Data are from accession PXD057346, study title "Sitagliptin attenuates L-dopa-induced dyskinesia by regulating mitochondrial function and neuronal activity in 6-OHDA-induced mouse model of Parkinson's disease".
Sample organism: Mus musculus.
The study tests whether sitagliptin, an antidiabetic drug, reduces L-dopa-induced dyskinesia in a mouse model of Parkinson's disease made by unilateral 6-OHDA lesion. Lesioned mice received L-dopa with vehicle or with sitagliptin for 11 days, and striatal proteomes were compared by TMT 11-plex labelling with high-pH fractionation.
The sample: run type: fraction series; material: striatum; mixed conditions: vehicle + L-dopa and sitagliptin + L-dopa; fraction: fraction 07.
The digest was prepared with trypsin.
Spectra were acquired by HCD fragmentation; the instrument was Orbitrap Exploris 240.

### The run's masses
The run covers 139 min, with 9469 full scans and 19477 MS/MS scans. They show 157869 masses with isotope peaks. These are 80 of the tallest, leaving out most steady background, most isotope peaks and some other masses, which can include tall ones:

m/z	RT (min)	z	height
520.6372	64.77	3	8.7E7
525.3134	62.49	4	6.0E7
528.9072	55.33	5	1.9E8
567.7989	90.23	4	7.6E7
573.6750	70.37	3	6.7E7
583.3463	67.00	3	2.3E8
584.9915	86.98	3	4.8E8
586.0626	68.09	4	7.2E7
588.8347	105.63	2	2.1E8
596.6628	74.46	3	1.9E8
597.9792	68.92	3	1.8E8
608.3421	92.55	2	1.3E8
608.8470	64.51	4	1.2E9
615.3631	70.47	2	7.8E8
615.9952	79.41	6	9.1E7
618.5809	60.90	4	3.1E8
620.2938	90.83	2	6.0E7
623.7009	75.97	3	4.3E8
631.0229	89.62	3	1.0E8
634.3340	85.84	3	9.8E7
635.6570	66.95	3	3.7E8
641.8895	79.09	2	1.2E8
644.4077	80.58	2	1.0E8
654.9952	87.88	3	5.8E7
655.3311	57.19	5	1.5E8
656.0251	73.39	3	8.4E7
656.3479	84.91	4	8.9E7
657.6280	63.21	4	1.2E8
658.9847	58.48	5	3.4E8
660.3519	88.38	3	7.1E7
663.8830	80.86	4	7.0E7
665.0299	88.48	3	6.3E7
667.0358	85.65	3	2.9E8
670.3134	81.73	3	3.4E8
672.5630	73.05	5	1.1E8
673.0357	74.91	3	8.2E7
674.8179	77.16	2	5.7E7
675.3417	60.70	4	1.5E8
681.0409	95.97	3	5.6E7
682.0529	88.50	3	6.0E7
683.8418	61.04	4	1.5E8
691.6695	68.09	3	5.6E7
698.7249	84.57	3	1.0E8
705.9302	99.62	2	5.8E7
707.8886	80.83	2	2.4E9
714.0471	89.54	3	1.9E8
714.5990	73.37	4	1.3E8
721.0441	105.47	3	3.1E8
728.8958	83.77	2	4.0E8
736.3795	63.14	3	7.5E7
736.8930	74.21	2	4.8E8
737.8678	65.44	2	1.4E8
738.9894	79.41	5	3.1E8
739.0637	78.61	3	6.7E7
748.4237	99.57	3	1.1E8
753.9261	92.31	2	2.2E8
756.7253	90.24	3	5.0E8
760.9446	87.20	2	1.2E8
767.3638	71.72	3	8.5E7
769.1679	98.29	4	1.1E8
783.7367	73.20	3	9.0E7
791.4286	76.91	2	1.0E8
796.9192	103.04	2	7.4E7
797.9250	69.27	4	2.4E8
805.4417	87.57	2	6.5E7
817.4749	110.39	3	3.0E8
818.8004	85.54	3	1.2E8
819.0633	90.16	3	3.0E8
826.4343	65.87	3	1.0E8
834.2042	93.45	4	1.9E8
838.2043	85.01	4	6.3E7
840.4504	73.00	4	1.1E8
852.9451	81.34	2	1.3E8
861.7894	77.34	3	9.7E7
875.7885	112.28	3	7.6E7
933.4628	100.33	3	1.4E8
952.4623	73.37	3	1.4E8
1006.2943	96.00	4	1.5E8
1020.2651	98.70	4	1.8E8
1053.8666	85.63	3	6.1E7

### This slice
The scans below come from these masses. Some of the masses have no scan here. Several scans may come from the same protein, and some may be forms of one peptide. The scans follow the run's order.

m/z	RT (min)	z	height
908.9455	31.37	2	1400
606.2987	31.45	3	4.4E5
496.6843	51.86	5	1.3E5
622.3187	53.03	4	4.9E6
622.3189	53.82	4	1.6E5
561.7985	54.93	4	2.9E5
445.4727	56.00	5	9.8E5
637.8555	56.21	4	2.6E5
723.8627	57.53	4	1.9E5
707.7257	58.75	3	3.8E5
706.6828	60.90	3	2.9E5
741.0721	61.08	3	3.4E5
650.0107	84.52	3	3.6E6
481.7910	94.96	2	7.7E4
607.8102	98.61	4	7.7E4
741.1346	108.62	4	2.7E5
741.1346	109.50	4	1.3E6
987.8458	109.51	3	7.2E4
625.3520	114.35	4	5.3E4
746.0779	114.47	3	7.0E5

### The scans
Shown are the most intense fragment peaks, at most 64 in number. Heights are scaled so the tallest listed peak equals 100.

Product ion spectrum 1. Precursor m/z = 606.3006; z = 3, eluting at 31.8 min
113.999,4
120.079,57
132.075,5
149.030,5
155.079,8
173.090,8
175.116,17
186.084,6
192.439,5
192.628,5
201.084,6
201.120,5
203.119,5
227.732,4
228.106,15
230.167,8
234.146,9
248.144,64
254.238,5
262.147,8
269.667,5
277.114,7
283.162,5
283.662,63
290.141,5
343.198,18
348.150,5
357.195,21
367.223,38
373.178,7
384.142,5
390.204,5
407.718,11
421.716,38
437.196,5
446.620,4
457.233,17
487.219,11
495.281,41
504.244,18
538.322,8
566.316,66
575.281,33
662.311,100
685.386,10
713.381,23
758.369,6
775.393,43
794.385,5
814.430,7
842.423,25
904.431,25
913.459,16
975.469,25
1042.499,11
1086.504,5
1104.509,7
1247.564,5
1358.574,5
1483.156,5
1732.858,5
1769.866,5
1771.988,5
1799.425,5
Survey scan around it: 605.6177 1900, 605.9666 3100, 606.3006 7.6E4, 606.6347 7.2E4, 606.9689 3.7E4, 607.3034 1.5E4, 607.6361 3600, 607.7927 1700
Shortlist:
- (tmt)-HQAFEAELSANQSR	very strong, 99%
Protein: Spectrin alpha chain, non-erythrocytic 1 (Sptan1, P16546)
Fragment annotation:
120.079  imm. F
173.090  EA-CO internal
175.116  y1+
186.084  AN internal
201.084  EA internal
201.120  LS internal
230.167  cleaved tag
248.144  b2++
262.147  y2+
277.114  FE internal
283.662  b3++
348.150  AFE internal
357.195  b4++
367.223  b1+
373.178  y3-NH3+
390.204  y3+
421.716  b5++
457.233  b6++
487.219  y4-NH3+
495.281  b2+
504.244  y4+
538.322  a3+
566.316  b3+
575.281  y5+
662.311  y6+
685.386  a4+
713.381  b4+
758.369  y7-NH3+
775.393  y7+
814.430  a5+
842.423  b5+
904.431  y8+
913.459  b6+
975.469  y9+
1042.499  b7+
1086.504  y10-H2O+
1104.509  y10+

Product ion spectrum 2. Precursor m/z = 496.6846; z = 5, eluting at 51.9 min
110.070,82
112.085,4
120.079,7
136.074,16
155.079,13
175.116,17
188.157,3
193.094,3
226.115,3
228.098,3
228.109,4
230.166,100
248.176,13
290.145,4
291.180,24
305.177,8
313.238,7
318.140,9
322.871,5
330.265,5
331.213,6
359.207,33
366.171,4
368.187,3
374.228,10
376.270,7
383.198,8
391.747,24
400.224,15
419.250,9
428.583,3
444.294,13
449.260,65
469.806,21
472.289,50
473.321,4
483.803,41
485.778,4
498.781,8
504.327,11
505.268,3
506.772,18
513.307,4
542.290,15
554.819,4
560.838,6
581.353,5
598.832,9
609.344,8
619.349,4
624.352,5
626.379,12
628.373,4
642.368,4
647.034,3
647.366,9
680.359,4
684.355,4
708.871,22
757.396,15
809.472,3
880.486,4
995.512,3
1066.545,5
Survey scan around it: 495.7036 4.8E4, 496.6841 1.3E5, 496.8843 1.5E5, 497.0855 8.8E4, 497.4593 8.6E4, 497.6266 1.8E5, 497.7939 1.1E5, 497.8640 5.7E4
Shortlist:
- (tmt)-EIHK(tmt)PGYLAN(deam)DRLLPQR	very strong, 99%
Protein: Radixin (Rdx, P26043)
Fragment annotation:
110.070  imm. H
112.085  imm. R-NH3
136.074  imm. Y
155.079  PG internal
175.116  y1+
226.115  PQ internal
230.166  cleaved tag
305.177  b3++
318.140  PGY internal
322.871  b4+++
331.213  a1+
359.207  b1+
374.228  b6+++
383.198  y3-NH3+
391.747  y6++
400.224  y3+
428.583  b7+++
444.294  a2+
449.260  y7++
472.289  b2+
483.803  b4++
505.268  y13+++
506.772  y8++
513.307  y4+
542.290  y9++
560.838  b6++
581.353  a3+
598.832  y10++
609.344  b3+
624.352  y14+++
642.368  b7++
680.359  y11++
708.871  y12++
757.396  y13++
880.486  y7-NH3+
995.512  y8-NH3+
1066.545  y9-NH3+

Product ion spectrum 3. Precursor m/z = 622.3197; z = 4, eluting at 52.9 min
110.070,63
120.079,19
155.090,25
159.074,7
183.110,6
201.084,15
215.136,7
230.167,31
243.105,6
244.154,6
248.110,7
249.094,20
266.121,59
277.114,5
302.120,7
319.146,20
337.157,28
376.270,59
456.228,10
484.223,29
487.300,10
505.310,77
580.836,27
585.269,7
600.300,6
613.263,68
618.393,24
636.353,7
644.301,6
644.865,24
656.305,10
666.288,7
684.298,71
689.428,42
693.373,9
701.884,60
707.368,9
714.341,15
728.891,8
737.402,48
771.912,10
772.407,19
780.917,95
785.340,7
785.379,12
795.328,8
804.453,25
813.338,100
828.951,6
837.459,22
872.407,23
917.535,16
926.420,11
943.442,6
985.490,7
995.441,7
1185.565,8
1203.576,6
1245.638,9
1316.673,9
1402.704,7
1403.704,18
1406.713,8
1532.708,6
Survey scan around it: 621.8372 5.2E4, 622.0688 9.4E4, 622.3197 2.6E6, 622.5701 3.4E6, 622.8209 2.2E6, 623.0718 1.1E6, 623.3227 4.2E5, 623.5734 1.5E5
Shortlist:
- HQAFEAELSANQSRIDALEK(tmt)	very strong, 99%
Protein: Spectrin alpha chain, non-erythrocytic 1 (Sptan1, P16546)
Fragment annotation:
110.070  imm. H
120.079  imm. F
159.074  SA internal
201.084  EA internal
230.167  cleaved tag
243.105  NQ internal
244.154  y2-H2O++
248.110  b2-H2O+
249.094  b2-NH3+
266.121  b2+
277.114  FE internal
319.146  b3-H2O+
337.157  b3+
376.270  y1+
456.228  a4+
484.223  b4+
487.300  y2-H2O+
505.310  y2+
580.836  y8++
585.269  a5+
613.263  b5+
618.393  y3+
636.353  y9-NH3++
644.865  y9++
656.305  a6+
666.288  b6-H2O+
684.298  b6+
689.428  y4+
693.373  y10-NH3++
701.884  y10++
728.891  y11-NH3++
737.402  y11++
771.912  y12-H2O++
772.407  y12-NH3++
780.917  y12++
785.340  a7+
795.328  b7-H2O+
804.453  y5+
813.338  b7+
828.951  y13-NH3++
837.459  y13++
917.535  y6+
926.420  b8+
995.441  b9-H2O+

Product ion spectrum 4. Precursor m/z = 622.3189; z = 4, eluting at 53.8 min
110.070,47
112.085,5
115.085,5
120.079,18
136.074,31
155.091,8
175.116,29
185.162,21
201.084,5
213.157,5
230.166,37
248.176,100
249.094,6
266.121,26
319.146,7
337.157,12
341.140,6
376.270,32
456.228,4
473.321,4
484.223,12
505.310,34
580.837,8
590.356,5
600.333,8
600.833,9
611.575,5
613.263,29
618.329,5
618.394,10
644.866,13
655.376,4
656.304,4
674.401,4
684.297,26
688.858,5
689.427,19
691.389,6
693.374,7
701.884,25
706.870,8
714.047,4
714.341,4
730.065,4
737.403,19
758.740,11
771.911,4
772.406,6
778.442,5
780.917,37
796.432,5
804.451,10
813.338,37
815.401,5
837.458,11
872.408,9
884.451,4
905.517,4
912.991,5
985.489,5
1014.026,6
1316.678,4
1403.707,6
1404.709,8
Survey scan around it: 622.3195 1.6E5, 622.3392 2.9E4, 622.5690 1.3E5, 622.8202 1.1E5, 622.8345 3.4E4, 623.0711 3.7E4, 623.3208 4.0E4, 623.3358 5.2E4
Same precursor as scan 3. Recurring here: scan 3's y4+, y5+, y8++, y9++, y10++, y11++, y12++ and y13++.
Shortlist:
- HQAFEAELSANQSRIDALEK(tmt)	very strong, 99%
Protein: Spectrin alpha chain, non-erythrocytic 1 (Sptan1, P16546)
Fragment annotation:
110.070  imm. H
112.085  imm. R-NH3
120.079  imm. F
201.084  EA internal
230.166  cleaved tag
249.094  b2-NH3+
266.121  b2+
319.146  b3-H2O+
337.157  b3+
376.270  y1+
456.228  a4+
484.223  b4+
505.310  y2+
580.837  y8++
613.263  b5+
618.394  y3+
644.866  y9++
656.304  a6+
684.297  b6+
689.427  y4+
693.374  y10-NH3++
701.884  y10++
737.403  y11++
771.911  y12-H2O++
772.406  y12-NH3++
780.917  y12++
804.451  y5+
813.338  b7+
837.458  y13++

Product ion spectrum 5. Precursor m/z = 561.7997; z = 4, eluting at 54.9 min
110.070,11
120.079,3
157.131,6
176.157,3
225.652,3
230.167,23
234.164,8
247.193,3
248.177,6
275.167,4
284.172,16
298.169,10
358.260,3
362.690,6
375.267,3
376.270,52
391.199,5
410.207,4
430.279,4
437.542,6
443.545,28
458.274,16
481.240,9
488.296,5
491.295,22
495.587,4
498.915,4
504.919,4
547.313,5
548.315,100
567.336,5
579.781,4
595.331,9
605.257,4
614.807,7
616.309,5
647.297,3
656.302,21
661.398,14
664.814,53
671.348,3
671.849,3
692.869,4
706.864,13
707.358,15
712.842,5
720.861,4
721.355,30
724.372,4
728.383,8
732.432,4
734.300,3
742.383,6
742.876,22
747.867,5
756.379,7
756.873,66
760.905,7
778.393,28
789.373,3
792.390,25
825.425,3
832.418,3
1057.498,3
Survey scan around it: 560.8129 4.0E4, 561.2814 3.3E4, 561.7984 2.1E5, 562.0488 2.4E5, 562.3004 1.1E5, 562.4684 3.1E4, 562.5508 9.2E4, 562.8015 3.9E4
Shortlist:
- (tmt)-K(succ)HEGFERDLAALGDK(tmt)	strong, 90%
Protein: Spectrin alpha chain, non-erythrocytic 1 (Sptan1, P16546)
Fragment annotation:
110.070  imm. H
120.079  imm. F
230.167  cleaved tag
298.169  b2++
358.260  y1-H2O+
362.690  b3++
376.270  y1+
391.199  b4++
430.279  a1+
443.545  b8+++
458.274  b1+
481.240  b9+++
491.295  y2+
504.919  b10+++
548.315  y3+
567.336  a2+
595.331  b2+
656.302  b8-NH3++
661.398  y4+
664.814  b8++
712.842  b9-NH3++
721.355  b9++
724.372  b3+
732.432  y5+
747.867  b10-H2O++
756.873  b10++
760.905  y12++
792.390  b11++
825.425  y13++
1057.498  b6+

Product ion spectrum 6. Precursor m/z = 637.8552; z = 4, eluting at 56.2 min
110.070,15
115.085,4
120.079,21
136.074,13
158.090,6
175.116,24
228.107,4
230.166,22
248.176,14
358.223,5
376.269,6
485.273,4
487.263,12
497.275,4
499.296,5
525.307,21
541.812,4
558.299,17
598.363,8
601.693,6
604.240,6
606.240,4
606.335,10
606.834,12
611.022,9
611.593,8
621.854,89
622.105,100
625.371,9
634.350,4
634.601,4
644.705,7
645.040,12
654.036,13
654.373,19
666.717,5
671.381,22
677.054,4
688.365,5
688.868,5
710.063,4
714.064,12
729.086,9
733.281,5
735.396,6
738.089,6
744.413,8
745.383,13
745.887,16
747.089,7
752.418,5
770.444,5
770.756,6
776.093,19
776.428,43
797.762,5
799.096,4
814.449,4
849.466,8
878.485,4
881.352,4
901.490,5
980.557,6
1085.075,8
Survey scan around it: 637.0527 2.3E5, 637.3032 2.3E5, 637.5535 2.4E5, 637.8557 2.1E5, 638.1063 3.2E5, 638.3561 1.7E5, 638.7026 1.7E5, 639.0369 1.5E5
Shortlist:
- (tmt)-QEALVARYEALK(tmt)EPM(ox)VAR	very strong, 99%
Protein: Spectrin alpha chain, non-erythrocytic 1 (Sptan1, P16546)
Fragment annotation:
136.074  imm. Y
158.090  y1-NH3+
175.116  y1+
230.166  cleaved tag
358.223  b1+
487.263  b2+
499.296  b7++
525.307  y5-CH4SO+
558.299  b3+
611.022  b12+++
621.854  parent-CH4SO++++
622.105  parent-CH4SO++++ M+1
654.036  b13+++
654.373  b13+++ M+1
671.381  b4+
735.396  b15+++
770.444  b5+
980.557  b13++

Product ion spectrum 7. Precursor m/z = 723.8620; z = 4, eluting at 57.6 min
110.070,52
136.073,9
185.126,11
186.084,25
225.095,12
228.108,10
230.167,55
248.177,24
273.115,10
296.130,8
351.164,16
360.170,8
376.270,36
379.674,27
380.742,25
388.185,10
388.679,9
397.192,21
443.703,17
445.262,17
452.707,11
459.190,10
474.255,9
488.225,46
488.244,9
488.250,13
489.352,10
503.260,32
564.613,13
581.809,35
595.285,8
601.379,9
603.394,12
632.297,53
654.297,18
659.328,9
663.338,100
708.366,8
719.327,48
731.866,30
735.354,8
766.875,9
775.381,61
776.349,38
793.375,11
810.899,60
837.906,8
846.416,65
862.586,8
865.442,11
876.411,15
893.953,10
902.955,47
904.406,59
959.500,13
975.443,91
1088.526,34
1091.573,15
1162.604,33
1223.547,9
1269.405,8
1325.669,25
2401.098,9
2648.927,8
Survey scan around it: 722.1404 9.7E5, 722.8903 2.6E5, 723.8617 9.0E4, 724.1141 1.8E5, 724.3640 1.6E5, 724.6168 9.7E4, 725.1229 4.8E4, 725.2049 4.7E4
Shortlist:
- (tmt)-SADESGQALLAASHYASDEVREK(tmt)	very strong, 99%
Protein: Spectrin alpha chain, non-erythrocytic 1 (Sptan1, P16546)
Fragment annotation:
110.070  imm. H
136.073  imm. Y
185.126  AL internal
186.084  GQ internal
225.095  SH internal
230.167  cleaved tag
273.115  SGQ internal
296.130  ASH internal
376.270  y1+
380.742  y4++
445.262  y5++
459.190  ASHY internal
488.250  y10+++
503.260  b3+
564.613  y13+++
581.809  y8++
632.297  b4+
663.338  y9++
719.327  b5+
731.866  y10++
766.875  y11-NH3++
775.381  y11++
776.349  b6+
810.899  y12++
837.906  y13-NH3++
846.416  y13++
876.411  a7+
893.953  y14-H2O++
902.955  y14++
904.406  b7+
959.500  y15++
975.443  b8+
1088.526  b9+
1091.573  y7+
1162.604  y8+
1325.669  y9+

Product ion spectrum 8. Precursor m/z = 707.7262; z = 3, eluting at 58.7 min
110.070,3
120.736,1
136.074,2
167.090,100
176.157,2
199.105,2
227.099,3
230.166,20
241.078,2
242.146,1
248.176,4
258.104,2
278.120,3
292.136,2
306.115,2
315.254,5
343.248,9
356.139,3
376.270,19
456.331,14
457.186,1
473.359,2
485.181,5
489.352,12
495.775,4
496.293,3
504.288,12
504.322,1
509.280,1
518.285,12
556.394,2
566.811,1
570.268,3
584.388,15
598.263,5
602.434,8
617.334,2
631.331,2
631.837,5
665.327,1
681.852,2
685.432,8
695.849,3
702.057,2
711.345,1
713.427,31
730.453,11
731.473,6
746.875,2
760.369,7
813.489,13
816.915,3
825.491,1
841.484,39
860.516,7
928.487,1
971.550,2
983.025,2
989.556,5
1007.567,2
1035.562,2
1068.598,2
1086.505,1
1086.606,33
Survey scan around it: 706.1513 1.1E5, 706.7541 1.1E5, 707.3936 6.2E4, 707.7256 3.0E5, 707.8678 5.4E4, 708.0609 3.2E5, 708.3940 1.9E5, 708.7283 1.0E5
Shortlist:
- (tmt)-LIQEQH(cam)PEEELIK(tmt)	strong, 90%
Protein: Spectrin alpha chain, non-erythrocytic 1 (Sptan1, P16546)
Fragment annotation:
110.070  imm. H
199.105  PE-CO internal
227.099  PE internal
230.166  cleaved tag
242.146  IQ internal
258.104  QE internal
292.136  H(cam)P internal
315.254  a1+
343.248  b1+
356.139  PEE internal
376.270  y1+
456.331  b2+
485.181  PEEE internal
489.352  y2+
509.280  b6-H2O++
518.285  b6++
556.394  a3+
566.811  b7++
584.388  b3+
598.263  PEEEL internal
602.434  y3+
631.331  b8++
631.837  y8-H2O++
685.432  a4+
695.849  b9++
711.345  PEEELI internal
713.427  b4+
731.473  y4+
760.369  b10++
813.489  a5+
816.915  b11++
841.484  b5+
860.516  y5+
971.550  y6-H2O+
989.556  y6+
1007.567  a6+
1035.562  b6+
1068.598  y7-H2O+
1086.606  y7+

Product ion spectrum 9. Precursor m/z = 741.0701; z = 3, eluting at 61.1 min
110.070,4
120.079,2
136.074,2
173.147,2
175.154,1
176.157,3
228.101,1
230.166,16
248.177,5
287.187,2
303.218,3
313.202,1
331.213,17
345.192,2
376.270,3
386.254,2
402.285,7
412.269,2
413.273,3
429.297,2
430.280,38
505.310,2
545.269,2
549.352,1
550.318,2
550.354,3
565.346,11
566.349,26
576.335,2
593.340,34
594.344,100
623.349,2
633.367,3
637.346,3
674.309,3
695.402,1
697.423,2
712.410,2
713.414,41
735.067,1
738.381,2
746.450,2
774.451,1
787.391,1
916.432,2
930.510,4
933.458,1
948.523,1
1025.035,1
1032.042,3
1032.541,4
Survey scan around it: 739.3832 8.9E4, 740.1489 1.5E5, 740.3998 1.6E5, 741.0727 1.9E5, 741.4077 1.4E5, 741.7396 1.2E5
Shortlist:
- (tmt)-DAEELEK(tmt)W(ox)IQEK(tmt)	weak, 40%
Protein: Spectrin alpha chain, non-erythrocytic 1 (Sptan1, P16546), if the peptide is right
Fragment annotation:
230.166  cleaved tag
345.192  b1+
376.270  y1+
505.310  y2+
545.269  b3+
633.367  y3+
637.346  b7++
674.309  b4+
735.067  parent-H2O+++
738.381  b8++
746.450  y4+
774.451  y8++
787.391  b5+
916.432  b6+
930.510  y5-H2O+
948.523  y5+

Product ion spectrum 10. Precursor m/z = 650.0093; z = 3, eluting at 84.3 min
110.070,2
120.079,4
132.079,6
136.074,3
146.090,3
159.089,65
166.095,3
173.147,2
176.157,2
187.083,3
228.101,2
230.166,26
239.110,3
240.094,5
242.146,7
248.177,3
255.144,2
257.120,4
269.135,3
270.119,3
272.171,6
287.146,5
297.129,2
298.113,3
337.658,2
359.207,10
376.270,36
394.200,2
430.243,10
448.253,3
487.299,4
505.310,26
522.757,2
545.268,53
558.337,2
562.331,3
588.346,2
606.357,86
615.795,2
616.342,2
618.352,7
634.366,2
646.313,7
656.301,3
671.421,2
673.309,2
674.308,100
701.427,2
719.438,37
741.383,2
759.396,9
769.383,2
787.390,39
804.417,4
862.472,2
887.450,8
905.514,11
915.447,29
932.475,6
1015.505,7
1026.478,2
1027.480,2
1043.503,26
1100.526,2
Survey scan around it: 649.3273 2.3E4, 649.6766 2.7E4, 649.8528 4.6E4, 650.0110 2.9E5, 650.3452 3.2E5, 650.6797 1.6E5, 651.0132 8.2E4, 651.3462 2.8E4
Shortlist:
- (tmt)-EAN(deam)ELQQWITEK(tmt)	very strong, 99%
Protein: Spectrin alpha chain, non-erythrocytic 1 (Sptan1, P16546)
Fragment annotation:
159.089  imm. W
230.166  cleaved tag
242.146  LQ internal
257.120  QQ internal
359.207  b1+
376.270  y1+
430.243  b2+
487.299  y2-H2O+
505.310  y2+
545.268  b3+
588.346  y3-H2O+
606.357  y3+
646.313  a4+
656.301  b4-H2O+
674.308  b4+
701.427  y4-H2O+
719.438  y4+
759.396  a5+
769.383  b5-H2O+
787.390  b5+
887.450  a6+
905.514  y5+
915.447  b6+
1015.505  a7+
1026.478  b7-NH3+
1027.480  b7-NH3+ M+1
1043.503  b7+

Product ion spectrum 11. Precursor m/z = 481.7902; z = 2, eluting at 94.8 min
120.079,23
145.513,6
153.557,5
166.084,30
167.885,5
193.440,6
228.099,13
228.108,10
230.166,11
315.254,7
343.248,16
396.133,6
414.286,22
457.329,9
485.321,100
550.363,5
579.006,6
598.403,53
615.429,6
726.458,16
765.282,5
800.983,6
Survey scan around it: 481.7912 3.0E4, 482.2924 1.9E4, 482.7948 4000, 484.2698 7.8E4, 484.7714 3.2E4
Shortlist:
- (tmt)-IAALQAF	very strong, 99%
Protein: Spectrin alpha chain, non-erythrocytic 1 (Sptan1, P16546)
Fragment annotation:
120.079  imm. F
166.084  y1+
230.166  cleaved tag
315.254  a1+
343.248  b1+
414.286  b2+
457.329  a3+
485.321  b3+
598.403  b4+
726.458  b5+

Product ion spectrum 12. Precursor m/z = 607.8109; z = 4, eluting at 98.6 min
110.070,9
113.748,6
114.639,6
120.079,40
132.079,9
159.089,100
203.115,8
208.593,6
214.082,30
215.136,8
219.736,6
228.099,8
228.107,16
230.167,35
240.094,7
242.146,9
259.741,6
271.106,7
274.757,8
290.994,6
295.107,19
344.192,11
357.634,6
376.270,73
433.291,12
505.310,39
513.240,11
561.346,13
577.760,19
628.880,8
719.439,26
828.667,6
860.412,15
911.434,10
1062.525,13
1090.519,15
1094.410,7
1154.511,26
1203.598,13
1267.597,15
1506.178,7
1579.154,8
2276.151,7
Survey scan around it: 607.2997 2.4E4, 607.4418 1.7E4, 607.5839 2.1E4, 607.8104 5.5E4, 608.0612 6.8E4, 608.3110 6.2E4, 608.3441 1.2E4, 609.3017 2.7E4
Against scan 10, this peptide measures about 480.21 Da heavier. Recurring here: scan 10's y1+, y2+ and y4+. Shifted by that mass: scan 10's b4+ to 1154.511 (b9+ here), b5+ to 1267.597 (b10+ here).
Shortlist:
- FM(ox)LFREANELQQWITEK(tmt)	very strong, 99%
Protein: Spectrin alpha chain, non-erythrocytic 1 (Sptan1, P16546)
Fragment annotation:
120.079  imm. F
159.089  imm. W
215.136  IT internal
230.167  cleaved tag
242.146  LQ internal
295.107  b2+
344.192  b3-CH4SO+
376.270  y1+
505.310  y2+
513.240  b8++
577.760  b9++
719.439  y4+
911.434  b7+
1090.519  b9-CH4SO+
1154.511  b9+
1203.598  b10-CH4SO+
1267.597  b10+

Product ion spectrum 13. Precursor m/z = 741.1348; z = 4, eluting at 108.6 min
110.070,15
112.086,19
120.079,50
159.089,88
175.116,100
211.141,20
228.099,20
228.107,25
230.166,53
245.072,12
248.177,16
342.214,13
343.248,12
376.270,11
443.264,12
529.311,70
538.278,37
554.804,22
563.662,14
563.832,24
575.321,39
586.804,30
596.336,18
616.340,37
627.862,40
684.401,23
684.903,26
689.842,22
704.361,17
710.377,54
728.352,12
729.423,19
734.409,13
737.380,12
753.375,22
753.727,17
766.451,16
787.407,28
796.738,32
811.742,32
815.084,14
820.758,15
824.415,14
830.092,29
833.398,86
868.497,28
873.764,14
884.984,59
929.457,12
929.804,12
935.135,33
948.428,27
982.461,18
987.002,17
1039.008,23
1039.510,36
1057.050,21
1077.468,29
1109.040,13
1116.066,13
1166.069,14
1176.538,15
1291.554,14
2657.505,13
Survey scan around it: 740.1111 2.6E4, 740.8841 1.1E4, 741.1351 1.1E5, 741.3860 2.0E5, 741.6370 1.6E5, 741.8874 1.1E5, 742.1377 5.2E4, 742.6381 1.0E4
Shortlist:
- (tmt)-LADSLRLQQLFRDVEDEETWIR	very strong, 99%
Protein: Spectrin alpha chain, non-erythrocytic 1 (Sptan1, P16546)
Fragment annotation:
112.086  imm. R-NH3
120.079  imm. F
159.089  imm. W
175.116  y1+
230.166  cleaved tag
245.072  ED internal
343.248  b1+
443.264  b6++
529.311  b3+
563.832  b8++
575.321  y4+
616.340  b4+
627.862  b9++
684.401  b10++
684.903  b10++ M+1
704.361  y5+
710.377  b16+++
729.423  b5+
811.742  y19+++
830.092  b19+++
833.398  y6+
868.497  b6-NH3+
873.764  y21+++
884.984  b13-NH3++
929.804  b21+++
948.428  y7+
982.461  y15++
1039.008  y16++
1039.510  y16++ M+1
1077.468  y8+
1176.538  y9+
1291.554  y10+

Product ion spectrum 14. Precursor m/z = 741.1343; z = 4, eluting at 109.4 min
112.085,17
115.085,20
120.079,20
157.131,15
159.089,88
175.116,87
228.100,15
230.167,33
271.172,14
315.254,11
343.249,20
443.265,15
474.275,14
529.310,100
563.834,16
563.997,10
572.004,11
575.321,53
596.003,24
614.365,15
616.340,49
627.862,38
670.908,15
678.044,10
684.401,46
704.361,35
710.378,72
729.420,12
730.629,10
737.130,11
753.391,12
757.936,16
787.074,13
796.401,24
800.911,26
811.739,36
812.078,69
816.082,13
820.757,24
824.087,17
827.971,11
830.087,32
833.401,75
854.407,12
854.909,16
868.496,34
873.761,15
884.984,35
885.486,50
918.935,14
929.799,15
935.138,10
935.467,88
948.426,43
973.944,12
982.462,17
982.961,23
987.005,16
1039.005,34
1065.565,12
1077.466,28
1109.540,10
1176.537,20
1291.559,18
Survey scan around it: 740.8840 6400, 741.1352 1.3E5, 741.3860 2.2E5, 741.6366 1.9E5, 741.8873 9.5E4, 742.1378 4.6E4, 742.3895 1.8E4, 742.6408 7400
Same precursor as scan 13. The peaks in common include scan 13's y7+, y8+, y9+, y10+, y15++, y16++, y19+++ and y21+++.
Shortlist:
- (tmt)-LADSLRLQQLFRDVEDEETWIR	very strong, 99%
Protein: Spectrin alpha chain, non-erythrocytic 1 (Sptan1, P16546)
Fragment annotation:
112.085  imm. R-NH3
120.079  imm. F
159.089  imm. W
175.116  y1+
230.167  cleaved tag
271.172  y2-NH3+
315.254  a1+
343.249  b1+
443.265  b6++
474.275  y3+
529.310  b3+
563.834  b8++
575.321  y4+
596.003  b13+++
616.340  b4+
627.862  b9++
684.401  b10++
704.361  y5+
710.378  b16+++
729.420  b5+
753.391  b17+++
757.936  b11++
796.401  b18+++
811.739  y19+++
812.078  y19+++ M+1
830.087  b19+++
833.401  y6+
854.407  y13++
854.909  y13++ M+1
868.496  b6-NH3+
873.761  y21+++
884.984  b13-NH3++
885.486  b13-NH3++ M+1
929.799  b21+++
948.426  y7+
973.944  y15-NH3++
982.462  y15++
982.961  y15++ M+1
1039.005  y16++
1077.466  y8+
1176.537  y9+
1291.559  y10+

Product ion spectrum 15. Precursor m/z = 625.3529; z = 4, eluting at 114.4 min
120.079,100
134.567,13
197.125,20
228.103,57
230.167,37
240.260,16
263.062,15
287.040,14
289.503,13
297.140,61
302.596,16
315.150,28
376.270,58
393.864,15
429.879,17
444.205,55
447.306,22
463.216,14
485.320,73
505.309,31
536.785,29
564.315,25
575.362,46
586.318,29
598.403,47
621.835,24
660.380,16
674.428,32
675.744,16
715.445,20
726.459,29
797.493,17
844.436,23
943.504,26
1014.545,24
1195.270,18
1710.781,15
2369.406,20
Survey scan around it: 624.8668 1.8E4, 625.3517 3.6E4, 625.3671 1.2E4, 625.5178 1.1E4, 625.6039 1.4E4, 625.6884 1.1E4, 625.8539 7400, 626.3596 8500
Relative to scan 11, this peptide measures about 1535.82 Da heavier. Recurring here: scan 11's b3+, b4+ and b5+.
Shortlist:
- (tmt)-IAALQAFADQLIAVD(-h2o)HYAK(tmt)	strong, 85%
Protein: Spectrin alpha chain, non-erythrocytic 1 (Sptan1, P16546)
Fragment annotation:
120.079  imm. F
230.167  cleaved tag
376.270  y1+
447.306  y2+
485.320  b3+
564.315  y8++
598.403  b4+
726.459  b5+
797.493  b6+
844.436  y5+
943.504  y6+
1014.545  y7+

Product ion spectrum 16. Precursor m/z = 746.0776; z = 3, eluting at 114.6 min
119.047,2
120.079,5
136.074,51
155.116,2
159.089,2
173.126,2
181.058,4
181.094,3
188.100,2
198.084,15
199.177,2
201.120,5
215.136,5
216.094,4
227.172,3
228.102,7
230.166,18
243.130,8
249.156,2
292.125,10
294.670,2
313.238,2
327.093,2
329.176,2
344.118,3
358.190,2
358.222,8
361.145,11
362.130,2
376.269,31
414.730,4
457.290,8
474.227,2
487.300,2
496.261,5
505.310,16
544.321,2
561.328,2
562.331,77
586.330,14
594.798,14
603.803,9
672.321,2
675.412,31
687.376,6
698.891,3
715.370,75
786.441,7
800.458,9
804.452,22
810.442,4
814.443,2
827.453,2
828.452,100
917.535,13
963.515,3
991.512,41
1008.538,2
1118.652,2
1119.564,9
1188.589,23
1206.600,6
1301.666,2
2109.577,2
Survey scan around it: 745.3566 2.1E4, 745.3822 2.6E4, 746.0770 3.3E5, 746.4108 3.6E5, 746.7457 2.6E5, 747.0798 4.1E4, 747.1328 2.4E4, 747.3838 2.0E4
Shortlist:
- (tmt)-QVEELYQSLLELGEK(tmt)	very strong, 99%
Protein: Spectrin alpha chain, non-erythrocytic 1 (Sptan1, P16546)
Fragment annotation:
136.074  imm. Y
173.126  SL-CO internal
188.100  QS-CO internal
198.084  QS-H2O internal
199.177  LL-CO internal
201.120  SL internal
215.136  EL-CO internal
216.094  QS internal
227.172  LL internal
230.166  cleaved tag
243.130  EL internal
292.125  YQ internal
329.176  QSL internal
358.222  b1+
376.269  y1+
457.290  b2+
487.300  y2-H2O+
505.310  y2+
544.321  y3-H2O+
562.331  y3+
586.330  b3+
675.412  y4+
687.376  a4+
715.370  b4+
786.441  y5-H2O+
800.458  a5+
804.452  y5+
810.442  b5-H2O+
828.452  b5+
917.535  y6+
963.515  a6+
991.512  b6+
1119.564  b7+
1188.589  b8-H2O+
1206.600  b8+
1301.666  b9-H2O+

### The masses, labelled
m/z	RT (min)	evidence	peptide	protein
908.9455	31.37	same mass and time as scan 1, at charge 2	(tmt)-HQAFEAELSANQSR	Sptan1
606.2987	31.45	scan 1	(tmt)-HQAFEAELSANQSR	Sptan1
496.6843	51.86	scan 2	(tmt)-EIHK(tmt)PGYLAN(deam)DRLLPQR	Rdx
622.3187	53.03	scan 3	HQAFEAELSANQSRIDALEK(tmt)	Sptan1
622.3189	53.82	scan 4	HQAFEAELSANQSRIDALEK(tmt)	Sptan1
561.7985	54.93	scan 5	(tmt)-K(succ)HEGFERDLAALGDK(tmt)	Sptan1
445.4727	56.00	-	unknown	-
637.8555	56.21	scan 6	(tmt)-QEALVARYEALK(tmt)EPM(ox)VAR	Sptan1
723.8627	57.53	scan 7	(tmt)-SADESGQALLAASHYASDEVREK(tmt)	Sptan1
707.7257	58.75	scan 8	(tmt)-LIQEQH(cam)PEEELIK(tmt)	Sptan1
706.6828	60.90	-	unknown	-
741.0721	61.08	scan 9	(tmt)-DAEELEK(tmt)W(ox)IQEK(tmt) (only a guess)	Sptan1, if the peptide is right
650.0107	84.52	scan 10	(tmt)-EAN(deam)ELQQWITEK(tmt)	Sptan1
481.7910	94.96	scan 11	(tmt)-IAALQAF	Sptan1
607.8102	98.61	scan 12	FM(ox)LFREANELQQWITEK(tmt)	Sptan1
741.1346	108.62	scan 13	(tmt)-LADSLRLQQLFRDVEDEETWIR	Sptan1
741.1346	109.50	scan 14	(tmt)-LADSLRLQQLFRDVEDEETWIR	Sptan1
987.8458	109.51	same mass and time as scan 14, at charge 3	(tmt)-LADSLRLQQLFRDVEDEETWIR	Sptan1
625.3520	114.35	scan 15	(tmt)-IAALQAFADQLIAVD(-h2o)HYAK(tmt)	Sptan1
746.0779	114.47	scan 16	(tmt)-QVEELYQSLLELGEK(tmt)	Sptan1

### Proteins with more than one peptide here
- Scans 1, 3, 4, 5, 6, 7, 8, 10, 11, 12, 13, 14, 15 and 16: 12 peptides of Spectrin alpha chain, non-erythrocytic 1 (Sptan1, P16546). These scans cover residues 215-227, 419-441, 614-633, 759-776, 780-801, 1068-1082, 1094-1110, 1274-1288 and 1501-1519 of its 2472 residues. Scan 9 may belong here too.